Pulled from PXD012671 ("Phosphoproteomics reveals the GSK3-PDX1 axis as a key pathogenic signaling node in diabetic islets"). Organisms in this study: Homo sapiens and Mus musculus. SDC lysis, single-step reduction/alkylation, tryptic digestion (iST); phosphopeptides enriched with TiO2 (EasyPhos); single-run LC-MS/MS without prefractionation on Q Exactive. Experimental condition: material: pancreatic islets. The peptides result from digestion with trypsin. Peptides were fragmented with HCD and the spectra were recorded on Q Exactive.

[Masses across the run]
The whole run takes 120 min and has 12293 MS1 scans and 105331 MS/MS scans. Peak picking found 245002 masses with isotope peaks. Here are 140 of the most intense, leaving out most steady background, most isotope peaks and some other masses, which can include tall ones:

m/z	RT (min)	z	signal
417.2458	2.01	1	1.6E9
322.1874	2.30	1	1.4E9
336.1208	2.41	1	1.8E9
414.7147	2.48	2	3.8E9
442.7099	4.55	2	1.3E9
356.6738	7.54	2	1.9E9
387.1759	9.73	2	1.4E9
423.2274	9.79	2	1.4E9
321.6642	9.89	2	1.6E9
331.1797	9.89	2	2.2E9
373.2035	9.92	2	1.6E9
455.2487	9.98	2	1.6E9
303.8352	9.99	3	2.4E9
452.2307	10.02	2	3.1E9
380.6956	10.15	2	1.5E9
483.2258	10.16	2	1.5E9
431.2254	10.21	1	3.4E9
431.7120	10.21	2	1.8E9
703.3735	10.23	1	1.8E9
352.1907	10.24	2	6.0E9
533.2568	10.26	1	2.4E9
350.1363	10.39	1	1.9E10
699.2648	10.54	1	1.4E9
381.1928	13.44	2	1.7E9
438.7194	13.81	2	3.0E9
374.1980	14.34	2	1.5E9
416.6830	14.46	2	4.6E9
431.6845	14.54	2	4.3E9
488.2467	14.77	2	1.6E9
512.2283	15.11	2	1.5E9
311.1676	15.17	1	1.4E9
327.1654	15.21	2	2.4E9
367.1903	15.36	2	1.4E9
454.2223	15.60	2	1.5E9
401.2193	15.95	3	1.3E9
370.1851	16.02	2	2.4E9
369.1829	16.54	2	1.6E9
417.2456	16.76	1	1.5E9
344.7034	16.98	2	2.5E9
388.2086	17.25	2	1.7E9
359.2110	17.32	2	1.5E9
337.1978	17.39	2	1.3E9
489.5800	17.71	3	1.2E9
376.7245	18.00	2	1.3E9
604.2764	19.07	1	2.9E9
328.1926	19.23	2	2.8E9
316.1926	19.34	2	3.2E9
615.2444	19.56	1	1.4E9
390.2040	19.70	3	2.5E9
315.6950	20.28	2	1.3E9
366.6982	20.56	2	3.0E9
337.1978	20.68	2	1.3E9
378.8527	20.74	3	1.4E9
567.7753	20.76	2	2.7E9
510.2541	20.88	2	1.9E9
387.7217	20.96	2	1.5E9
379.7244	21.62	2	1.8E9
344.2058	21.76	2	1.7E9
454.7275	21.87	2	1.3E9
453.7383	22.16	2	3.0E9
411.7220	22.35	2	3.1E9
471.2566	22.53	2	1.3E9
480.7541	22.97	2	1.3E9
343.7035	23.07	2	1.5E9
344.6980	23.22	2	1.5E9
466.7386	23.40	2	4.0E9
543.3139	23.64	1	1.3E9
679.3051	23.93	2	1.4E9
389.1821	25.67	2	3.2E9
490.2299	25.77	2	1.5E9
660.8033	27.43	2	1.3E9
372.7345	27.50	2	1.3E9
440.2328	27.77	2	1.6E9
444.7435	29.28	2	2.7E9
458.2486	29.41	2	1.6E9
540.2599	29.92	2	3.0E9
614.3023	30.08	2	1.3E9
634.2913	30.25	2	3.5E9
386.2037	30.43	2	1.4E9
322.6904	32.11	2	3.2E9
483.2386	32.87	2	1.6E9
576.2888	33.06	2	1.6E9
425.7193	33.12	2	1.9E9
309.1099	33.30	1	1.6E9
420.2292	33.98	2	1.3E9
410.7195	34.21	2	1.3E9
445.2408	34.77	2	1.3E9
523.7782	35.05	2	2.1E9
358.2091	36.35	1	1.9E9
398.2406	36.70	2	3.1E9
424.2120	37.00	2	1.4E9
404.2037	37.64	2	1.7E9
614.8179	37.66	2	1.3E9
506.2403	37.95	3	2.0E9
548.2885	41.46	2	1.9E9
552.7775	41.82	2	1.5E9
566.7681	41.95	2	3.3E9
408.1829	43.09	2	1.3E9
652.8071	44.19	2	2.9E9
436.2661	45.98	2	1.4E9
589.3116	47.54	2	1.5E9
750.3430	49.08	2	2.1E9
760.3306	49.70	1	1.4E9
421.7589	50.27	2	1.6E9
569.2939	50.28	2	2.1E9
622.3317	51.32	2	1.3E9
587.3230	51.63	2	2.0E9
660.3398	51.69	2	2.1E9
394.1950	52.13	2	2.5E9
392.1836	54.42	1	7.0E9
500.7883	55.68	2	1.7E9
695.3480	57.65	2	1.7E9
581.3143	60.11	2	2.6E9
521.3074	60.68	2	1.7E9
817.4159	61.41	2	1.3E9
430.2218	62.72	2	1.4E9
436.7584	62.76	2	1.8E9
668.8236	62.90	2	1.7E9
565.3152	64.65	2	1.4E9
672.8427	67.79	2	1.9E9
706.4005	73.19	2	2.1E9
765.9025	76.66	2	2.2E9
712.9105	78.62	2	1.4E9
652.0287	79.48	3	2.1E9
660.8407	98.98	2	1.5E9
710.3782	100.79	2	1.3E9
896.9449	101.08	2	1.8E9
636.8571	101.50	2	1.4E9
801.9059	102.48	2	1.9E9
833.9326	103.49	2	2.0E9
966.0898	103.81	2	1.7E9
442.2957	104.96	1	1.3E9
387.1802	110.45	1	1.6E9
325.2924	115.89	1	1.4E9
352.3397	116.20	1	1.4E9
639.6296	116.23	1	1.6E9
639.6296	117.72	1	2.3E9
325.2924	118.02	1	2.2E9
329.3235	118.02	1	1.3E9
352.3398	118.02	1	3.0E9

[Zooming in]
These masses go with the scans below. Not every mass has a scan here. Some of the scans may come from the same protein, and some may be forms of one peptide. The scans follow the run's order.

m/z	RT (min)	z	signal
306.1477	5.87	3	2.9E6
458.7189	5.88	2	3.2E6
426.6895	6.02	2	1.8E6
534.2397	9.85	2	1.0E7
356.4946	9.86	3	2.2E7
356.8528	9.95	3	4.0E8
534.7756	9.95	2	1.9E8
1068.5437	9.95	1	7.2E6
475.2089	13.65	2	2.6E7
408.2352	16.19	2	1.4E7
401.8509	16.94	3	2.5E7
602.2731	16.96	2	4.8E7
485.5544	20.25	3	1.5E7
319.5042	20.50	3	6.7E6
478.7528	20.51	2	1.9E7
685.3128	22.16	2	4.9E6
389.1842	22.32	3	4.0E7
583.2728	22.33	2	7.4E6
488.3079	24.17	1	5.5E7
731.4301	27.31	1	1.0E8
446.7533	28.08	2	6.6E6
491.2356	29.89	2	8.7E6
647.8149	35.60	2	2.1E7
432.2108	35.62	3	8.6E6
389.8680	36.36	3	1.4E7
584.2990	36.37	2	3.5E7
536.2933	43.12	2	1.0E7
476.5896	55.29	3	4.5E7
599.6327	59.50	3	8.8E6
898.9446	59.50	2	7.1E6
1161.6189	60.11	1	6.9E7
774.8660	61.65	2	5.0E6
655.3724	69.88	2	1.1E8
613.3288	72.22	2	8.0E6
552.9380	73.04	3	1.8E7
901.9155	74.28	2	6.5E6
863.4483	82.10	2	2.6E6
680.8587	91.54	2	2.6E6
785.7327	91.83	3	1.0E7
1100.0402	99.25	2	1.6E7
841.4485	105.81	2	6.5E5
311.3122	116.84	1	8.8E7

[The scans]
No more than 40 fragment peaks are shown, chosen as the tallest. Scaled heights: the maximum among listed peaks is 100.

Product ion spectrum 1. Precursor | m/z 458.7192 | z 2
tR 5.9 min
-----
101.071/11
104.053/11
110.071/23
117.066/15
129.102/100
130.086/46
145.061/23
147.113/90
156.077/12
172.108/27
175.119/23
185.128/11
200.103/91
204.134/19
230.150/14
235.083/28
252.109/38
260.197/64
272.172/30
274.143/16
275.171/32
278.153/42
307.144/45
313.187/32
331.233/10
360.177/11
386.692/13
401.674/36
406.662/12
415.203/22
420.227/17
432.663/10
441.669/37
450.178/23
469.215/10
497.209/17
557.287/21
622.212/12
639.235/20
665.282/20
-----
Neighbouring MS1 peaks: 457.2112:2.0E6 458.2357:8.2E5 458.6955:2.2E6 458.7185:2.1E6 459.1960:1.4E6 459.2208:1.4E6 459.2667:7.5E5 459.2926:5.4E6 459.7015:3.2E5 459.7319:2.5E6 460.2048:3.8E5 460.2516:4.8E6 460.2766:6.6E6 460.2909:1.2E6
Plausible peptides:
  SGSQHIC[Carbamidomethyl]K: confident, 99%
What each peak is:
immonium Q 101.071
immonium H 110.071
a2 117.066
y1-H2O 129.102
y1-NH3 130.086
b2 145.061
y1 147.113
y2 307.144
y6^2 386.692
y7^2 415.203
y3 420.227
a5 469.215
b5 497.209
y4 557.287

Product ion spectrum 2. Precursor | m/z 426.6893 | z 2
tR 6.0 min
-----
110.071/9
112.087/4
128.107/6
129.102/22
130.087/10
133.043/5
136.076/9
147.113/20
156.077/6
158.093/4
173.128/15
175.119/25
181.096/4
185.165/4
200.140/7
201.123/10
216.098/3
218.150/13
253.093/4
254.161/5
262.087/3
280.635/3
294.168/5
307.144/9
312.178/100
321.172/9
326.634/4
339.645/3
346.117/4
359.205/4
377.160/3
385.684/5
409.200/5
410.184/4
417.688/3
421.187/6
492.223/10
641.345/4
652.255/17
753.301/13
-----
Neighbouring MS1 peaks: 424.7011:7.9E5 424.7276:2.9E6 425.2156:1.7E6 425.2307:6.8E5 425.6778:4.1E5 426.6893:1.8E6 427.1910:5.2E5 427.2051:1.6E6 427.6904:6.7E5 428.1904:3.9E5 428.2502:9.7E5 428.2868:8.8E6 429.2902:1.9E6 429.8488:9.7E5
Plausible peptides:
  VTC[Carbamidomethyl]ANC[Carbamidomethyl]K: confident, 99%
What each peak is:
y1-H2O 129.102
y1-NH3 130.087
immonium C(cam) 133.043
y1 147.113
a2 173.128
b2 201.123
y2 307.144
y5^2 326.634
C[Carbamidomethyl]AN internal 346.117
precursor-H2O^2 417.688
y3 421.187
y4 492.223
y5 652.255
y6 753.301

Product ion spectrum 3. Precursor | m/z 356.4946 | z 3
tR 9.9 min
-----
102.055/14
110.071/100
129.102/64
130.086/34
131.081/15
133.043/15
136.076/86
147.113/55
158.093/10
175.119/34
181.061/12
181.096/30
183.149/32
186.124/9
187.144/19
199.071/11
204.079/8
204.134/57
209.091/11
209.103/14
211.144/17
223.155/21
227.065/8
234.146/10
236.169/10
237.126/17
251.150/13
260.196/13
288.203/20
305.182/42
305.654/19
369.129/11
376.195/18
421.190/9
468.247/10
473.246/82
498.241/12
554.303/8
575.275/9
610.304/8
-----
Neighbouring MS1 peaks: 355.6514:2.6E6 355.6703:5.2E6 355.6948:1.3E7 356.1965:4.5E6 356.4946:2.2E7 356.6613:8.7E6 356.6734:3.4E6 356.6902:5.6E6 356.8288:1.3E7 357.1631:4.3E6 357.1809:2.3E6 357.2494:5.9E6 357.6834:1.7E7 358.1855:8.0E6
Plausible peptides:
  EPC[Carbamidomethyl]AHPNSR: confident, 99%
What each peak is:
a1 102.055
immonium H 110.071
immonium C(cam) 133.043
y1-NH3 158.093
y1 175.119
b2-H2O 209.091
y4^2 237.126
y5^2 305.654
b3-H2O 369.129
y3 376.195
y7^2 421.190
y4 473.246
y5 610.304

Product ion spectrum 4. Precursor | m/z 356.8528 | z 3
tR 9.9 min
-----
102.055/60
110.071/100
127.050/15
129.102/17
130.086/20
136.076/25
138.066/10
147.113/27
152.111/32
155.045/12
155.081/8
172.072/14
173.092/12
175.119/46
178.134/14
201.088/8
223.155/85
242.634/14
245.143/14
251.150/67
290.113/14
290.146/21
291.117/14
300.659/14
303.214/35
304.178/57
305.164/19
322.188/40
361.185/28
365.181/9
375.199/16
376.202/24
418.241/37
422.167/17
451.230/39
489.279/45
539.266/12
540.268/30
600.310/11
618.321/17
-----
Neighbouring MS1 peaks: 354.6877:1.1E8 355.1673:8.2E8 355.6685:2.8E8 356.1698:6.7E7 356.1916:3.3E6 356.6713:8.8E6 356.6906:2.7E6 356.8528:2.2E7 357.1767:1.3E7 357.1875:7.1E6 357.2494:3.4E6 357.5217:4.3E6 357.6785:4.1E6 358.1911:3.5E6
Plausible peptides:
  HIAEEADRK: confident, 99%
What each peak is:
immonium E 102.055
immonium H 110.071
y1-H2O 129.102
y1-NH3 130.086
y1 147.113
y2^2 152.111
AE-CO internal 173.092
AE internal 201.088
a2 223.155
y4^2 245.143
b2 251.150
y5-H2O^2 300.659
y2 303.214
b3-H2O 304.178
b3 322.188
y6-H2O^2 365.181
y3 418.241
b4 451.230
y4 489.279
y5-H2O 600.310
y5 618.321

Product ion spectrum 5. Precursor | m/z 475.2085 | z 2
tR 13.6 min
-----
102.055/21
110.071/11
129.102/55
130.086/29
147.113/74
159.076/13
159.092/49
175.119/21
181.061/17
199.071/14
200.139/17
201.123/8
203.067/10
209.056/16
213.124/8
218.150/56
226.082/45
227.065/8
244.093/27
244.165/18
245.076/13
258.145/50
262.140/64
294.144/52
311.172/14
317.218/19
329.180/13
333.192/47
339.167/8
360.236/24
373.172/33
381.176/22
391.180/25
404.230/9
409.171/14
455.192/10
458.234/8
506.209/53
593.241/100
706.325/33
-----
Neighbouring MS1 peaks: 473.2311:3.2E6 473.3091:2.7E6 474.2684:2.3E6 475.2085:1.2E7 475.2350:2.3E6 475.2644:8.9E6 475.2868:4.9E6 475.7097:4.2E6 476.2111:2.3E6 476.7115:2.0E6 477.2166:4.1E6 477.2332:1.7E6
Plausible peptides:
  ENLSDEDK: confident, 99%
What each peak is:
a1 102.055
y1-H2O 129.102
y1-NH3 130.086
y1 147.113
LS internal 201.123
SD internal 203.067
b2-H2O 226.082
b2-NH3 227.065
b2 244.093
DE internal 245.076
y2 262.140
a3 329.180
b3-H2O 339.167
y3-H2O 373.172
y3 391.180
y4 506.209
y5 593.241
y6 706.325

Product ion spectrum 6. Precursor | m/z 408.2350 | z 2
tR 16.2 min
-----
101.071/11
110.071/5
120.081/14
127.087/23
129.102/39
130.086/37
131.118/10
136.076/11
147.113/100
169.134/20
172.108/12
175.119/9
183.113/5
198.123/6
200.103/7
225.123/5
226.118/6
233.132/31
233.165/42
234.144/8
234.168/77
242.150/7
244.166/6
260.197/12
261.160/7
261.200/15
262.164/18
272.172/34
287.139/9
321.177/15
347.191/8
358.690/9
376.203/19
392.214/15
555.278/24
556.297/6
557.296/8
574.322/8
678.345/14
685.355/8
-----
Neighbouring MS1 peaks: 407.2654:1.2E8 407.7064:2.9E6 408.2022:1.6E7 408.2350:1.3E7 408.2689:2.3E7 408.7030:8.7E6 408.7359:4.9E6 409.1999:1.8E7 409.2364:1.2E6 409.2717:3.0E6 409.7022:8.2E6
Plausible peptides:
  LQQVAEK: leaning, 65%
  something unlisted: doubtful, 35%
What each peak is:
immonium Q 101.071
y1-H2O 129.102
y1-NH3 130.086
y1 147.113
b2-NH3 225.123
b2 242.150
y3 347.191
y5-NH3 557.296
y5 574.322
y6-NH3 685.355

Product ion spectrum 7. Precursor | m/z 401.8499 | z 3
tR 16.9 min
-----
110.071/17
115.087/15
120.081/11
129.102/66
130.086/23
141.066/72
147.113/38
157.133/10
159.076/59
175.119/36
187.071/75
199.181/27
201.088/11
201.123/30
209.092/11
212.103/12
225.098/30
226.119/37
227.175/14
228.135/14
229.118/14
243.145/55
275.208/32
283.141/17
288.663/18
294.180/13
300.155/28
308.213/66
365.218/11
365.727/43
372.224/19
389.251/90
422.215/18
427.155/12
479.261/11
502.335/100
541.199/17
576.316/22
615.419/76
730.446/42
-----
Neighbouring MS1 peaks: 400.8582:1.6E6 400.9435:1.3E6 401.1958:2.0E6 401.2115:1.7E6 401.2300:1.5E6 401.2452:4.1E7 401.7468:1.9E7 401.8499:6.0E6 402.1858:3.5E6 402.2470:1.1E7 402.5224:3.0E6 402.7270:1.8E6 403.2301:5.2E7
Plausible peptides:
  SHSDNSPNAFK: confident, 99%
What each peak is:
immonium H 110.071
immonium F 120.081
y1-H2O 129.102
y1-NH3 130.086
y1 147.113
b2 225.098
y5^2 288.663
y2 294.180
y3 365.218
b4 427.155
y4 479.261
b5 541.199
y5 576.316

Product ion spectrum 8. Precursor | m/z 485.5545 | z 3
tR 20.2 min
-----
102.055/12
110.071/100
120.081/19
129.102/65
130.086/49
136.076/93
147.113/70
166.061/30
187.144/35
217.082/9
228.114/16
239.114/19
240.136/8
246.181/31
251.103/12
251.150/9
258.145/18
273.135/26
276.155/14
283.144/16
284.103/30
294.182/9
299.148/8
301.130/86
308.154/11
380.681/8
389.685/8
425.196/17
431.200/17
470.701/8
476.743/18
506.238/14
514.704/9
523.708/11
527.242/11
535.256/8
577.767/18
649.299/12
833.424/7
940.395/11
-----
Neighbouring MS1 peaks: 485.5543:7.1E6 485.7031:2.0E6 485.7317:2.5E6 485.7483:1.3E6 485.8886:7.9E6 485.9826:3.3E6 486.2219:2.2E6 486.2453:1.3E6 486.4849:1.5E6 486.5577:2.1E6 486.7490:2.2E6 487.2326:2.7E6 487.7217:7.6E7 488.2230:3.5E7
Plausible peptides:
  YHTIN[Ammonia-loss]GHNC[Carbamidomethyl]EVK: leaning, 70%
  something unlisted: doubtful, 30%
What each peak is:
immonium E 102.055
immonium H 110.071
y1-H2O 129.102
y1-NH3 130.086
immonium Y 136.076
y1 147.113
HT internal 239.114
y2 246.181
a2 273.135
b2 301.130
y11^3 431.200
y8^2 470.701
y9^2 527.242
y4 535.256
y10^2 577.767
y5 649.299
y8 940.395

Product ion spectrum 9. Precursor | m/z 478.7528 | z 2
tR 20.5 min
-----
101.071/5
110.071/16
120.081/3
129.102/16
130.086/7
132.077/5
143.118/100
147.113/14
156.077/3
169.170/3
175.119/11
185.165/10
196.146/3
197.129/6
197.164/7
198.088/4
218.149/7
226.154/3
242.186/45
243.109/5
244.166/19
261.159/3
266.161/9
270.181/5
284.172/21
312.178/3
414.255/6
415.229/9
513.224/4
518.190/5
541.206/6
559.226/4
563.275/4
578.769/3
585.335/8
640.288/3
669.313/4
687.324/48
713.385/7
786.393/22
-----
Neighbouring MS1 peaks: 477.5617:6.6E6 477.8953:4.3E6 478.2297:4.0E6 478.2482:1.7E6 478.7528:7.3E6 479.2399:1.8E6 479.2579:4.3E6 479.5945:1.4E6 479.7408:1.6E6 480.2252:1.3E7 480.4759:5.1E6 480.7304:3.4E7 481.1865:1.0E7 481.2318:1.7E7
Plausible peptides:
  [Carbamidomethyl]-IVGC[Carbamidomethyl]SVHK: fairly confident, 85%
  something unlisted: doubtful, 15%
What each peak is:
immonium H 110.071
y1-H2O 129.102
y1-NH3 130.086
a1 143.118
y1 147.113
a2 242.186
y2-H2O 266.161
b2 270.181
y2 284.172
y6-H2O 669.313
y6 687.324
y7 786.393

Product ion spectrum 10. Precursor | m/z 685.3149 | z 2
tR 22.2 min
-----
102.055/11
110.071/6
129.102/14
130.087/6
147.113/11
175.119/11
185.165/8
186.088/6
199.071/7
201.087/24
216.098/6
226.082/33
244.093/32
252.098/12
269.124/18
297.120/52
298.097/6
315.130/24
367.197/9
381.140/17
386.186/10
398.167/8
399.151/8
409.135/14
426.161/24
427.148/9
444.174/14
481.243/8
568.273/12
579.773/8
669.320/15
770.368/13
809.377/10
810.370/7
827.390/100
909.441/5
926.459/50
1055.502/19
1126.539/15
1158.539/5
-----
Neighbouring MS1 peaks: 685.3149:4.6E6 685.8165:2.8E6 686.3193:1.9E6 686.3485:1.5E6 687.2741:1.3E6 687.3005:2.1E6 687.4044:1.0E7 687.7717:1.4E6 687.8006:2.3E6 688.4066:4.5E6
Plausible peptides:
  ENAEVGTTSNGYK: confident, 99%
What each peak is:
a1 102.055
y1-H2O 129.102
y1-NH3 130.087
y1 147.113
NA internal 186.088
AE internal 201.087
a2 216.098
b2-H2O 226.082
b2 244.093
b3-H2O 297.120
b3 315.130
y3 367.197
b4-H2O 426.161
b4-NH3 427.148
b4 444.174
y4 481.243
y5 568.273
y6 669.320
y7 770.368
y8-H2O 809.377
y8-NH3 810.370
y8 827.390
y9 926.459
y10 1055.502
y11 1126.539

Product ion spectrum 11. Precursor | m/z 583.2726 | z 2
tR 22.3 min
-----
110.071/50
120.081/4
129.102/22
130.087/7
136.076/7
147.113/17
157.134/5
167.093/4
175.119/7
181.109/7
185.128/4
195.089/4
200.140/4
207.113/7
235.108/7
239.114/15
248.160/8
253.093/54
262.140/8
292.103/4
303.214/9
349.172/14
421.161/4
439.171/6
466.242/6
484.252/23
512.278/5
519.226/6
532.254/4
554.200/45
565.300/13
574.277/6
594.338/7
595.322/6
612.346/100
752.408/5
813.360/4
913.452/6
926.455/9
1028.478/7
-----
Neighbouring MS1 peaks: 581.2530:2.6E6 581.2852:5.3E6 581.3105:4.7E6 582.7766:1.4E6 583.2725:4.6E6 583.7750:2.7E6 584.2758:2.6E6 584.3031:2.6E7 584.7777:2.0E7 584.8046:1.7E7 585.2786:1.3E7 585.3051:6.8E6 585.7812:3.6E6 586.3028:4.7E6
Plausible peptides:
  HDWDPPDRK: confident, 99%
What each peak is:
immonium H 110.071
y1-H2O 129.102
y1-NH3 130.087
y1 147.113
b2 253.093
y2 303.214
b3-H2O 421.161
b3 439.171
PPDR internal 466.242
b4 554.200
y5-H2O 594.338
y5-NH3 595.322
y5 612.346
y7 913.452
y8 1028.478

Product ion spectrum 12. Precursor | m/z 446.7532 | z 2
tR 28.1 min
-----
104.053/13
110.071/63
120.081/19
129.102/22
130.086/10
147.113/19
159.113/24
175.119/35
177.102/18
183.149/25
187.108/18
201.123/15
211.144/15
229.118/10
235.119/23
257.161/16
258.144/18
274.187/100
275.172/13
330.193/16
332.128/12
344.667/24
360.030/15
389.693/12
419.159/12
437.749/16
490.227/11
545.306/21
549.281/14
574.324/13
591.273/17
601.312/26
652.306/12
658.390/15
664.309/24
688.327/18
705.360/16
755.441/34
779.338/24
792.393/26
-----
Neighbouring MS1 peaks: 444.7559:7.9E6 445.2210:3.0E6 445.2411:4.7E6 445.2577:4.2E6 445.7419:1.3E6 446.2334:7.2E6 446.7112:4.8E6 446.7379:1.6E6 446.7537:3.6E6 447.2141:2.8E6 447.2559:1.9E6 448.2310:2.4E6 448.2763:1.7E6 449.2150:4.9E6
Plausible peptides:
  HPIVGDVR: confident, 99%
What each peak is:
immonium H 110.071
y1 175.119
PI-CO internal 183.149
PI internal 211.144
b2 235.119
y2-NH3 257.161
y2 274.187
b3-H2O 330.193
precursor-H2O^2 437.749
y5 545.306
b6-H2O 601.312
y6 658.390
y7 755.441

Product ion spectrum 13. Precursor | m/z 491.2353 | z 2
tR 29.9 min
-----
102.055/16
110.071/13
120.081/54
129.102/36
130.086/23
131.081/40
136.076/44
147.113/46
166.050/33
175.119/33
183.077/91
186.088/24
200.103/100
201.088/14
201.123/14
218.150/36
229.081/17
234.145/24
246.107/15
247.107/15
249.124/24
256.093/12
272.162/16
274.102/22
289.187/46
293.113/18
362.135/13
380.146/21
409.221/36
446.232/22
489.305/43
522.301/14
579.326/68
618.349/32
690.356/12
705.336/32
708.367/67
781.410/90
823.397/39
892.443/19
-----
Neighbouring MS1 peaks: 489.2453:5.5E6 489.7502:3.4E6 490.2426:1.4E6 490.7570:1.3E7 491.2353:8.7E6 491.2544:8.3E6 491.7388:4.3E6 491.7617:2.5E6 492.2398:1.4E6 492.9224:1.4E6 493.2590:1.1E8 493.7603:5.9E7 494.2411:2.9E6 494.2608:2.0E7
Plausible peptides:
  [Carbamidomethyl]-TDEGIAYR: fairly confident, 85%
  something unlisted: doubtful, 15%
What each peak is:
immonium E 102.055
a1 131.081
immonium Y 136.076
y1 175.119
a2 246.107
b2-H2O 256.093
b2 274.102
y3 409.221
y4 522.301
y5 579.326
y6-H2O 690.356
y6 708.367
y7 823.397

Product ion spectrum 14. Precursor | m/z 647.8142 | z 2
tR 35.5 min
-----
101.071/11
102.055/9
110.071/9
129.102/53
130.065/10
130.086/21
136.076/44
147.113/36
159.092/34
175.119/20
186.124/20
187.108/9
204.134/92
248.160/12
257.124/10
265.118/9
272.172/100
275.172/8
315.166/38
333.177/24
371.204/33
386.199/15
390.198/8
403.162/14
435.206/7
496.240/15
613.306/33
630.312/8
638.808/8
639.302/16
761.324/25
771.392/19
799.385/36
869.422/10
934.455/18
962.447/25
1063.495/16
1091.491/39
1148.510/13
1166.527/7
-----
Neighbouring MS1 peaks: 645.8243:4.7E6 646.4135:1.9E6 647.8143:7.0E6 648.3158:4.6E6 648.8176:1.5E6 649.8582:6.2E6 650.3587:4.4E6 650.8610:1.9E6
Plausible peptides:
  RVDQNWYEGK: confident, 99%
What each peak is:
immonium Q 101.071
immonium E 102.055
y1-H2O 129.102
y1-NH3 130.086
immonium Y 136.076
y1 147.113
immonium W 159.092
y2-H2O 186.124
y2-NH3 187.108
y2 204.134
y3-H2O 315.166
y3 333.177
b3 371.204
y4 496.240
b5 613.306
precursor-H2O^2 638.808
precursor-NH3^2 639.302
a6 771.392
b6 799.385
a7 934.455
b7 962.447
a8 1063.495
b8 1091.491
b9 1148.510

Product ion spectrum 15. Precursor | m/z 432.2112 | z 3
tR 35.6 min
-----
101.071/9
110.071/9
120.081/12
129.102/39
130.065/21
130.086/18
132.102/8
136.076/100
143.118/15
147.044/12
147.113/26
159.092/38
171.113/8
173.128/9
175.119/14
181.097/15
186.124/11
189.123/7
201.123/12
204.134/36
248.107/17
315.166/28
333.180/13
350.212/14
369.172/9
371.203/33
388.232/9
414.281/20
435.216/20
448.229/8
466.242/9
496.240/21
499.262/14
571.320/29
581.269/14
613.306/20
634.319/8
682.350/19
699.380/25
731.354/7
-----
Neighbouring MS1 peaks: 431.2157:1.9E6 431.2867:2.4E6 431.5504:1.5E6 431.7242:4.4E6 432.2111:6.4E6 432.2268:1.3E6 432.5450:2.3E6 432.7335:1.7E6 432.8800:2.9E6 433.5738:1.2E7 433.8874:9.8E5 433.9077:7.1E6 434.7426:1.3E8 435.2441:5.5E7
The same neutral mass as scan 14, at another charge and at about the same time. Recurring here: that scan's b3, b5, y1, y2, y3 and y4.
Plausible peptides:
  RVDQNWYEGK: confident, 99%
What each peak is:
immonium Q 101.071
b2-NH3^2 120.081
y1-H2O 129.102
y1-NH3 130.086
immonium Y 136.076
y1 147.113
immonium W 159.092
y2-H2O 186.124
y2 204.134
y3-H2O 315.166
y3 333.180
b3 371.203
y4 496.240
b4 499.262
b5 613.306

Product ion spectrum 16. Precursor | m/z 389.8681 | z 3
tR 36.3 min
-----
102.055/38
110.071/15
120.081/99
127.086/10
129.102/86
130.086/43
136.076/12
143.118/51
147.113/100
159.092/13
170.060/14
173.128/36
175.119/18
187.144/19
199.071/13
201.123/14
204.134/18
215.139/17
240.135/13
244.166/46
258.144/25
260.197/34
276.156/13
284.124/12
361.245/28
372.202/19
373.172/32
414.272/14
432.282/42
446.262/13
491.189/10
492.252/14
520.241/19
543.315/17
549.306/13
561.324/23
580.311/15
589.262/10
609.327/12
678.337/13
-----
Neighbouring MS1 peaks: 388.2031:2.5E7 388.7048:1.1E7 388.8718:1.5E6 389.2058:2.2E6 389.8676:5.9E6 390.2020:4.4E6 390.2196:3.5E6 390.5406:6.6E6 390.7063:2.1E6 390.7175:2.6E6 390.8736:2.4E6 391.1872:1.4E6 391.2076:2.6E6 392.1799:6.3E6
Plausible peptides:
  KEDFSEATLK: confident, 99%
What each peak is:
immonium E 102.055
immonium F 120.081
y1-H2O 129.102
y1-NH3 130.086
y1 147.113
TL-CO internal 187.144
TL internal 215.139
b2-H2O 240.135
b2 258.144
y2 260.197
y3 361.245
b3 373.172
y4-H2O 414.272
y4 432.282
b4 520.241
y5-H2O 543.315
y5 561.324
b5-H2O 589.262

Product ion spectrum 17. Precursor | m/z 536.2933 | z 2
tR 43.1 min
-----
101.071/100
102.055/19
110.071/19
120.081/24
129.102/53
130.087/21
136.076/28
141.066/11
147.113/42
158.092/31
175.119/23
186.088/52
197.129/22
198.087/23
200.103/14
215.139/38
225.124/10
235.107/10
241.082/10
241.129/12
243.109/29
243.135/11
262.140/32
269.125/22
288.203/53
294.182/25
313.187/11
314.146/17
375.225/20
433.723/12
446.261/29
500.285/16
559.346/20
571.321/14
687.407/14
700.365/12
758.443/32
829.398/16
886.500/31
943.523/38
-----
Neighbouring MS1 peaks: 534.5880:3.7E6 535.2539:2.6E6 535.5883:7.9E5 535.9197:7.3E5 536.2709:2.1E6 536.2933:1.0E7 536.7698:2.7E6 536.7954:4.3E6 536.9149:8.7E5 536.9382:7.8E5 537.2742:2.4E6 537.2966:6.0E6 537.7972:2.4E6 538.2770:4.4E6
Plausible peptides:
  QNPTKGALN[Deamidated]K: fairly confident, 90%
What each peak is:
a1 101.071
y1-H2O 129.102
y1-NH3 130.087
y1 147.113
b2 243.109
y2 262.140
y3 375.225
y4 446.261
y9 943.523

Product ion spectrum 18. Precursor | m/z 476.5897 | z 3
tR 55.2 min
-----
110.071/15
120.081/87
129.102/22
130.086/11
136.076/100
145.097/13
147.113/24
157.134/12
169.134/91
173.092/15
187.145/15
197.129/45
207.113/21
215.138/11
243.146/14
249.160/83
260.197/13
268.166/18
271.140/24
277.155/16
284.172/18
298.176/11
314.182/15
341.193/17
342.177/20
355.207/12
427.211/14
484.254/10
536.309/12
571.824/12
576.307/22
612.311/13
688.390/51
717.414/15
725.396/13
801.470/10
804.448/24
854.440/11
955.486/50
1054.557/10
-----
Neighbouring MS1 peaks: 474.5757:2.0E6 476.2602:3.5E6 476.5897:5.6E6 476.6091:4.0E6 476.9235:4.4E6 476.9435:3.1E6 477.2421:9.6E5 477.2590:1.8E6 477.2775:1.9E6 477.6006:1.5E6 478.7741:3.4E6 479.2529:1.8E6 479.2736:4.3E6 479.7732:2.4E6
Plausible peptides:
  IYPVTEIQEAHK: confident, 99%
What each peak is:
immonium H 110.071
y1-H2O 129.102
y1-NH3 130.086
immonium Y 136.076
y1 147.113
PV-CO internal 169.134
PV internal 197.129
a2 249.160
b2 277.155
y2 284.172
PVT internal 298.176
y3 355.207
y4 484.254
y10^2 576.307
y5 612.311
y6 725.396
y7 854.440
y8 955.486
y9 1054.557

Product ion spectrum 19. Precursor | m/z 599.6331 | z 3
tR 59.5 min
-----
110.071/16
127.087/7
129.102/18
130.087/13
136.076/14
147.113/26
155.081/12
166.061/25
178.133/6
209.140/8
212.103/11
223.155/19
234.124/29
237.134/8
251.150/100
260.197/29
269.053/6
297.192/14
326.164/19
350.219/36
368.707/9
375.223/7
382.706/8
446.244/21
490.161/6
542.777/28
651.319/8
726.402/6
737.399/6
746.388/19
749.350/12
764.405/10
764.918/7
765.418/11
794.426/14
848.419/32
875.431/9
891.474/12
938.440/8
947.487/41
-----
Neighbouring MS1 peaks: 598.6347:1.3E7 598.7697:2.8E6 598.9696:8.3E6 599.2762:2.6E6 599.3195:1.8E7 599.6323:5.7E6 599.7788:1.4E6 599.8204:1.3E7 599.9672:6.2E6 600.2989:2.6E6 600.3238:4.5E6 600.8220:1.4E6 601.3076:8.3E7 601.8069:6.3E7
Plausible peptides:
  TS[Phospho]PGRVDLPGSSTTLTK: fairly confident, 85%
  something unlisted: doubtful, 15%
What each peak is:
y1-H2O 129.102
y1-NH3 130.087
y1 147.113
b2 269.053
y9^2 446.244
y7 737.399
y15^2 764.918
y15^2 M+1 765.418
y8 794.426
y16^2 848.419
y9 891.474

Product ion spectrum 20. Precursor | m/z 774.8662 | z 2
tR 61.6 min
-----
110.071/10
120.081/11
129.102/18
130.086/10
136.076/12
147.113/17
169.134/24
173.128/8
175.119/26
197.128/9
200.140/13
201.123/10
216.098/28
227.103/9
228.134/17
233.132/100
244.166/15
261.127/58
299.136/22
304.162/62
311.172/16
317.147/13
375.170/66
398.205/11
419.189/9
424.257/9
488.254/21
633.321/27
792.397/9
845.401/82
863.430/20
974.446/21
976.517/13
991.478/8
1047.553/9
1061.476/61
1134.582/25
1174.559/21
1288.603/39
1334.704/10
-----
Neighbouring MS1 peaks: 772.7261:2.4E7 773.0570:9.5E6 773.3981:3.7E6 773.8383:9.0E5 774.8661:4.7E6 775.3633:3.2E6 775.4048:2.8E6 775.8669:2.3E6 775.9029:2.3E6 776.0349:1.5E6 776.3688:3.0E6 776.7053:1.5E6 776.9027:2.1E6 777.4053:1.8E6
Plausible peptides:
  M[Oxidation]INLSEPDTIDER: confident, 99%
What each peak is:
LS-CO internal 173.128
y1 175.119
b2-CH4SO 197.128
IN-CO internal 200.140
LS internal 201.123
EP internal 227.103
IN internal 228.134
a2 233.132
b2 261.127
y2 304.162
b3-CH4SO 311.172
b3 375.170
y3 419.189
b4-CH4SO 424.257
b4 488.254
y5 633.321
y7 845.401
y8 974.446
y9 1061.476
y10 1174.559
y11 1288.603

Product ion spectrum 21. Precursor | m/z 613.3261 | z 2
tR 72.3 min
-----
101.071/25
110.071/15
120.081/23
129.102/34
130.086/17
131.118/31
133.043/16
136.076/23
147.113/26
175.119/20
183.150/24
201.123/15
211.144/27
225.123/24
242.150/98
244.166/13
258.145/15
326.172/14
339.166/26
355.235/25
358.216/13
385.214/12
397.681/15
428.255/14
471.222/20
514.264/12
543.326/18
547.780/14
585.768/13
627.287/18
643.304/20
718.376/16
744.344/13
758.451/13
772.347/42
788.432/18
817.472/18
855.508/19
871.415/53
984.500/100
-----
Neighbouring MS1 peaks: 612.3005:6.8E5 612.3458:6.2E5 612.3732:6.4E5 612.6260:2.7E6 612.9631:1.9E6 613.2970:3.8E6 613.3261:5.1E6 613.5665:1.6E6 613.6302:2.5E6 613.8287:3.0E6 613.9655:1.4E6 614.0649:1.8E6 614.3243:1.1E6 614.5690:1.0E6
Plausible peptides:
  IQLVEEELD[Dehydrated]R: fairly confident, 85%
  something unlisted: doubtful, 15%
What each peak is:
immonium Q 101.071
y1 175.119
b2-NH3 225.123
b2 242.150
b3 355.235
y4 514.264
y9-H2O^2 547.780
y5 643.304
y6 772.347
y7 871.415
y8 984.500

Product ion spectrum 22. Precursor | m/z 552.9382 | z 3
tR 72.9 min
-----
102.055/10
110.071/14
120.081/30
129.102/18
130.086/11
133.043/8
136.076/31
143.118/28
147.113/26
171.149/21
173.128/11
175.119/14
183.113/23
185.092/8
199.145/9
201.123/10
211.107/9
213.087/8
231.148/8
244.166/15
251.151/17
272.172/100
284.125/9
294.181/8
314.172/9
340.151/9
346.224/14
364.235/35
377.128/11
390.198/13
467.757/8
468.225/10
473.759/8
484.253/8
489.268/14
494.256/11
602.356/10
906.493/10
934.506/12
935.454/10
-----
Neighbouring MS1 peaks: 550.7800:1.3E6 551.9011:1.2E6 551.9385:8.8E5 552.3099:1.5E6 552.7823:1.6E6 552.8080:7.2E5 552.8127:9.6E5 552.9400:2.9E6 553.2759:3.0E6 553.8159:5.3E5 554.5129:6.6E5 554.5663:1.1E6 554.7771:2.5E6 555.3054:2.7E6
Plausible peptides:
  HLIPM[Oxidation]NPNDDSLFK: fairly confident, 90%
What each peak is:
immonium H 110.071
immonium F 120.081
y1-H2O 129.102
y1-NH3 130.086
y1 147.113
b4^2 231.148
b2 251.151
y2 294.181
b3-H2O 346.224
b3 364.235
y8^2 468.225
y8 935.454

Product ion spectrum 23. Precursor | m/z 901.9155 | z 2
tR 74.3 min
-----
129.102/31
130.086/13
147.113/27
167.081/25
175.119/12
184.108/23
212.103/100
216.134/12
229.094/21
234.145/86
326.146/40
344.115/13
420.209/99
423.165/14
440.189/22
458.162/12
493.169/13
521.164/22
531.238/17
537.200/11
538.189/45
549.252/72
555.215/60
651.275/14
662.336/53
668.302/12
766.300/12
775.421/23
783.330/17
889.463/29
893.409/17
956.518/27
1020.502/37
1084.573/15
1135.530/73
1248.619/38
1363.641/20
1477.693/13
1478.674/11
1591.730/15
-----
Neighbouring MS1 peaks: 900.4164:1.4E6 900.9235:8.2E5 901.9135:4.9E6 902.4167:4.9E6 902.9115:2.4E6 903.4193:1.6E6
Plausible peptides:
  PNNNDIDMNLLEGESK: confident, 99%
What each peak is:
y1-H2O 129.102
y1-NH3 130.086
y1 147.113
a2 184.108
b2 212.103
y2-H2O 216.134
NN internal 229.094
y2 234.145
b3 326.146
y4 420.209
b4-NH3 423.165
b4 440.189
NNND internal 458.162
y5-H2O 531.238
b5-NH3 538.189
y5 549.252
b5 555.215
b6-NH3 651.275
y6 662.336
b6 668.302
b7-NH3 766.300
y7 775.421
b7 783.330
y8 889.463
precursor-NH3^2 893.409
y9 1020.502
y10 1135.530
y11 1248.619
y12 1363.641
y13 1477.693
y14 1591.730

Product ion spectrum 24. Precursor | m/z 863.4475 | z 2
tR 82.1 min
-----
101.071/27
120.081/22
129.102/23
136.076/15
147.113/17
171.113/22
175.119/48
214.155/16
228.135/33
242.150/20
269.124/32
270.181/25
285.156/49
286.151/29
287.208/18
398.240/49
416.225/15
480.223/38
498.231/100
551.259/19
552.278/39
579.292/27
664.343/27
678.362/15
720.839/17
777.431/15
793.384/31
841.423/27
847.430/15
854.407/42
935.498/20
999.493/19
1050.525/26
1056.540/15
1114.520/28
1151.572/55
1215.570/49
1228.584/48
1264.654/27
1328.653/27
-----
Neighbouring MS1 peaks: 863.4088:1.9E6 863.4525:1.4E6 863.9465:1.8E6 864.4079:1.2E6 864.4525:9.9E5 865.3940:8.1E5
Plausible peptides:
  IGVQLTDSAYVVASM[Oxidation]R: confident, 99%
What each peak is:
immonium Q 101.071
immonium Y 136.076
b2 171.113
y1 175.119
b3 270.181
GVQ internal 285.156
b4 398.240
y4-CH4SO 416.225
y4 480.223
y5 579.292
y6 678.362
y7-CH4SO 777.431
y7 841.423
y9-CH4SO 935.498
y9 999.493
y10-CH4SO 1050.525
y10 1114.520
y11-CH4SO 1151.572
y11 1215.570
y12-CH4SO 1264.654
y12 1328.653

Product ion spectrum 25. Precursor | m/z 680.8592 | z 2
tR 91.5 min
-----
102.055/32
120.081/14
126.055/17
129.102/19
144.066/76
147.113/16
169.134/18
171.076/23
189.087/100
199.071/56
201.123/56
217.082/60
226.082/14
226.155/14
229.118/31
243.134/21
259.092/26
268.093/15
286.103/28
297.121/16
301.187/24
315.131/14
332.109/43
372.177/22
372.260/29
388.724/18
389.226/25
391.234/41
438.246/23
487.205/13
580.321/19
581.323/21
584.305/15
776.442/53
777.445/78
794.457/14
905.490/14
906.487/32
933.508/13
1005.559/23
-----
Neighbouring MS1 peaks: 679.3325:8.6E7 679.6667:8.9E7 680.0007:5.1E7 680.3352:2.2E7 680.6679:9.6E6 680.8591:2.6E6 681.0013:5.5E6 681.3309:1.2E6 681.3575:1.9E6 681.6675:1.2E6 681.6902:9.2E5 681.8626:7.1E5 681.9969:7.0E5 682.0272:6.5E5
Plausible peptides:
  ENALSQLDVPFK: fairly confident, 90%
What each peak is:
a1 102.055
immonium F 120.081
y1-H2O 129.102
y1 147.113
b2-H2O 226.082
b3-H2O 297.121
b3 315.131
y3 391.234
y8 933.508

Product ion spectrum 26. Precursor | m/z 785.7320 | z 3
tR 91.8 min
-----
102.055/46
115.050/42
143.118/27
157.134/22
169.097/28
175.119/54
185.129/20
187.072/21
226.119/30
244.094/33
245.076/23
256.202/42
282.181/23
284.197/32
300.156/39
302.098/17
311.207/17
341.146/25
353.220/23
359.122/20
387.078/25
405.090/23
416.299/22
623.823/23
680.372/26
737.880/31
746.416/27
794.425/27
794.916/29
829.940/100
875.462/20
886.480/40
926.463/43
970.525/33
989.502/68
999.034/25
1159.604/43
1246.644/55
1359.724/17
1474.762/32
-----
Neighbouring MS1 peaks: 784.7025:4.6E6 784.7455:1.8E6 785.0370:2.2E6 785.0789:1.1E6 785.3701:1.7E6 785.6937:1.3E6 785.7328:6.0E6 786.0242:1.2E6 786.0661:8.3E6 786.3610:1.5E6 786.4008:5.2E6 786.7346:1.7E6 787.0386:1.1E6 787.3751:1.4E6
Plausible peptides:
  GGEDGPAIAIDLSGINETNDLKR: confident, 99%
What each peak is:
immonium E 102.055
b2 115.050
AI-CO internal 157.134
PA internal 169.097
y1 175.119
AI internal 185.129
GE internal 187.072
GPA internal 226.119
b3 244.094
ED internal 245.076
PAI internal 282.181
AID internal 300.156
GED internal 302.098
DGPA internal 341.146
PAIA internal 353.220
b4 359.122
y3 416.299
y11^2 623.823
y12^2 680.372
y13^2 737.880
y6 746.416
y14^2 794.425
y15^2 829.940
y7 875.462
y16^2 886.480
y18^2 970.525
y8 989.502
y19^2 999.034
y10 1159.604
y11 1246.644
y12 1359.724
y13 1474.762

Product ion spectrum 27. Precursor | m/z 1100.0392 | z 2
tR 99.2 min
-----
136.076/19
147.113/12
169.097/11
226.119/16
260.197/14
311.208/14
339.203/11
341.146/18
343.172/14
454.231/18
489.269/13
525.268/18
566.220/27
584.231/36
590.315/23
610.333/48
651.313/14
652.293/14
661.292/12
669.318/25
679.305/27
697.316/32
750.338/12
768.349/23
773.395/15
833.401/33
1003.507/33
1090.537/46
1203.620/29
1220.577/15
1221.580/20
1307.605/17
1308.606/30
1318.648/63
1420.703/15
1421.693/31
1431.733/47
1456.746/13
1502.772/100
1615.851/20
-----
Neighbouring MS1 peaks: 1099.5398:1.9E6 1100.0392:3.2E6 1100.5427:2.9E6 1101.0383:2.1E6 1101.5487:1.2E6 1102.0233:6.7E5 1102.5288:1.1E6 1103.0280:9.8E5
Against scan 26, the neutral mass is about 156.11 Da lighter. Shifted by that mass: that scan's y3 to 260.197 (y2 here), y6 to 590.315 (y5 here), y8 to 833.401 (y7 here), y10 to 1003.507 (y9 here), y11 to 1090.537 (y10 here).
Plausible peptides:
  GGEDGPAIAIDLSGINETNDLK: confident, 99%
What each peak is:
y1 147.113
PA internal 169.097
GPA internal 226.119
y2 260.197
GPAI internal 339.203
DGPA internal 341.146
y4 489.269
b7-H2O 566.220
b7 584.231
y5 590.315
y12-NH3^2 651.313
a8 669.318
b8-H2O 679.305
b8 697.316
b9-H2O 750.338
b9 768.349
y7 833.401
y9 1003.507
y10 1090.537
y11 1203.620
y12 1318.648
y13 1431.733
y14 1502.772
y15 1615.851

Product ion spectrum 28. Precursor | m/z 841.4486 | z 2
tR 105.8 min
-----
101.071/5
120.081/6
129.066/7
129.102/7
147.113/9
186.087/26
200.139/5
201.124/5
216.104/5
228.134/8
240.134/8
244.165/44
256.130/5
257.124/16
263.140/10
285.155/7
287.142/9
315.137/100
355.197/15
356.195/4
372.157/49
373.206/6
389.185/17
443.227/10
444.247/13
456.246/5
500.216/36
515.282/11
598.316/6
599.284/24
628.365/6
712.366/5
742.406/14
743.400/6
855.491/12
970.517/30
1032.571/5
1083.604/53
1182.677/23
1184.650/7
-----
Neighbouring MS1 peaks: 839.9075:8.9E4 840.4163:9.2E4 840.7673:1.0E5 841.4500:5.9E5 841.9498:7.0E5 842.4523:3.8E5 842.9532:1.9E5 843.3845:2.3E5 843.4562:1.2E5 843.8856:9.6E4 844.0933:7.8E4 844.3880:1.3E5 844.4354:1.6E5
Plausible peptides:
  M[Oxidation]IAGQ[Ammonia-loss]VLDINLAAEPK: tentative, 45%
  something unlisted: tentative, 55%
What each peak is:
AG-CO internal 101.071
AG internal 129.066
y1-H2O 129.102
y1 147.113
IN-CO internal 200.139
IN internal 228.134
y2 244.165
y3-H2O 355.197
y3 373.206
b4 389.185
y4 444.247
LDIN internal 456.246
b5 500.216
y5 515.282
b6 599.284
y6 628.365
b7 712.366
y7 742.406
y8 855.491
y9 970.517
y10 1083.604
y11 1182.677

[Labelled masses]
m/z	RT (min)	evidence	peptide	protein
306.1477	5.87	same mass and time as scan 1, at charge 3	SGSQHIC[Carbamidomethyl]K	PCIF1
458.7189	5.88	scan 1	SGSQHIC[Carbamidomethyl]K	PCIF1
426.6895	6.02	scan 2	VTC[Carbamidomethyl]ANC[Carbamidomethyl]K	ZMYM2 (or a close relative)
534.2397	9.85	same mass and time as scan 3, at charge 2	EPC[Carbamidomethyl]AHPNSR	PCK2 (or a close relative)
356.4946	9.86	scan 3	EPC[Carbamidomethyl]AHPNSR	PCK2 (or a close relative)
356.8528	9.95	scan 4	HIAEEADRK	TPM4 (or a close relative)
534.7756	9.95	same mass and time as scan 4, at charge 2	HIAEEADRK	TPM4 (or a close relative)
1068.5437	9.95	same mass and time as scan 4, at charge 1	HIAEEADRK	TPM4 (or a close relative)
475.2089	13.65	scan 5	ENLSDEDK	PLS1
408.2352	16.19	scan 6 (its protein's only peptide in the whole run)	LQQVAEK (uncertain)	Mms19 (or a close relative), if the peptide is right (rests on one peptide)
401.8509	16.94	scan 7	SHSDNSPNAFK	SORBS2
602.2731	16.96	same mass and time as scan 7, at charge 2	SHSDNSPNAFK	SORBS2
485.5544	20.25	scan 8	YHTIN[Ammonia-loss]GHNC[Carbamidomethyl]EVK (uncertain)	HNRNPA3, if the peptide is right
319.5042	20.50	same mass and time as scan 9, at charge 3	[Carbamidomethyl]-IVGC[Carbamidomethyl]SVHK	HNRNPC (or a close relative)
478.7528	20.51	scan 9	[Carbamidomethyl]-IVGC[Carbamidomethyl]SVHK	HNRNPC (or a close relative)
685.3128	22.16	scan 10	ENAEVGTTSNGYK	DSC2
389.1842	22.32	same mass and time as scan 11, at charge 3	HDWDPPDRK	SORBS2
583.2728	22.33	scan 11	HDWDPPDRK	SORBS2
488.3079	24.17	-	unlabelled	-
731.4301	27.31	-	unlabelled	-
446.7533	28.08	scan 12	HPIVGDVR	PHYKPL
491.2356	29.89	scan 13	[Carbamidomethyl]-TDEGIAYR	PRDX2
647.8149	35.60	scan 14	RVDQNWYEGK	SORBS2
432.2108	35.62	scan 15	RVDQNWYEGK	SORBS2
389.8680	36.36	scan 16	KEDFSEATLK	TP53I3
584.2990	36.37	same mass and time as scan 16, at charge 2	KEDFSEATLK	TP53I3
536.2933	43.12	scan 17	QNPTKGALN[Deamidated]K	ZMYM2
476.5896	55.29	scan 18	IYPVTEIQEAHK	TP53I3
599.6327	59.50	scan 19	TS[Phospho]PGRVDLPGSSTTLTK	SORBS2
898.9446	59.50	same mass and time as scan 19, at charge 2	TS[Phospho]PGRVDLPGSSTTLTK	SORBS2
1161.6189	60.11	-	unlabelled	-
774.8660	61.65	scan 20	M[Oxidation]INLSEPDTIDER	PLS1
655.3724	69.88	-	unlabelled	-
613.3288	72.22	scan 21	IQLVEEELD[Dehydrated]R	TPM4 (or a close relative)
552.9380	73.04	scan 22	HLIPM[Oxidation]NPNDDSLFK	PLS1
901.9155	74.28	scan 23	PNNNDIDMNLLEGESK	PLS1
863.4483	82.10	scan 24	IGVQLTDSAYVVASM[Oxidation]R	PCK2
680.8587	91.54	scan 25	ENALSQLDVPFK	VPS13A
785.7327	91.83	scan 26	GGEDGPAIAIDLSGINETNDLKR	PLS1
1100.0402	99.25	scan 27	GGEDGPAIAIDLSGINETNDLK	PLS1
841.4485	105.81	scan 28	M[Oxidation]IAGQ[Ammonia-loss]VLDINLAAEPK (only a guess)	HNRNPC, if the peptide is right
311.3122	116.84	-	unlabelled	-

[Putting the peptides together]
- Scans 2 and 17: 2 peptides of Zinc finger MYM-type protein 2 (ZMYM2, Q9UBW7). These scans cover residues 329-335 and 413-422 of its 1377 residues. 1 of the peptides could also come from a close relative.
- Scans 3 and 24: 2 peptides of Phosphoenolpyruvate carboxykinase [GTP], mitochondrial (PCK2, Q16822). These scans cover residues 174-189 and 415-423 of its 640 residues. 1 of the peptides could also come from a close relative.
- Scans 4 and 21: 2 peptides of Tropomyosin alpha-4 chain (TPM4, P67936). These scans cover residues 56-65 and 117-125 of its 248 residues. Each could also come from a close relative.
- Scans 5, 20, 22, 23, 26 and 27: 6 peptides of Plastin-1 (PLS1, Q14651). These scans cover residues 144-157, 168-180, 312-334, 381-396 and 573-580 of its 629 residues.
- Scans 7, 11, 14, 15 and 19: 4 peptides of Sorbin and SH3 domain-containing protein 2 (SORBS2, O94875). These scans cover residues 152-162, 191-199, 277-293 and 970-979 of its 1100 residues.
- Scans 16 and 18: 2 peptides of Quinone oxidoreductase PIG3 (TP53I3, Q53FA7). These scans cover residues 194-203 and 304-315 of its 332 residues.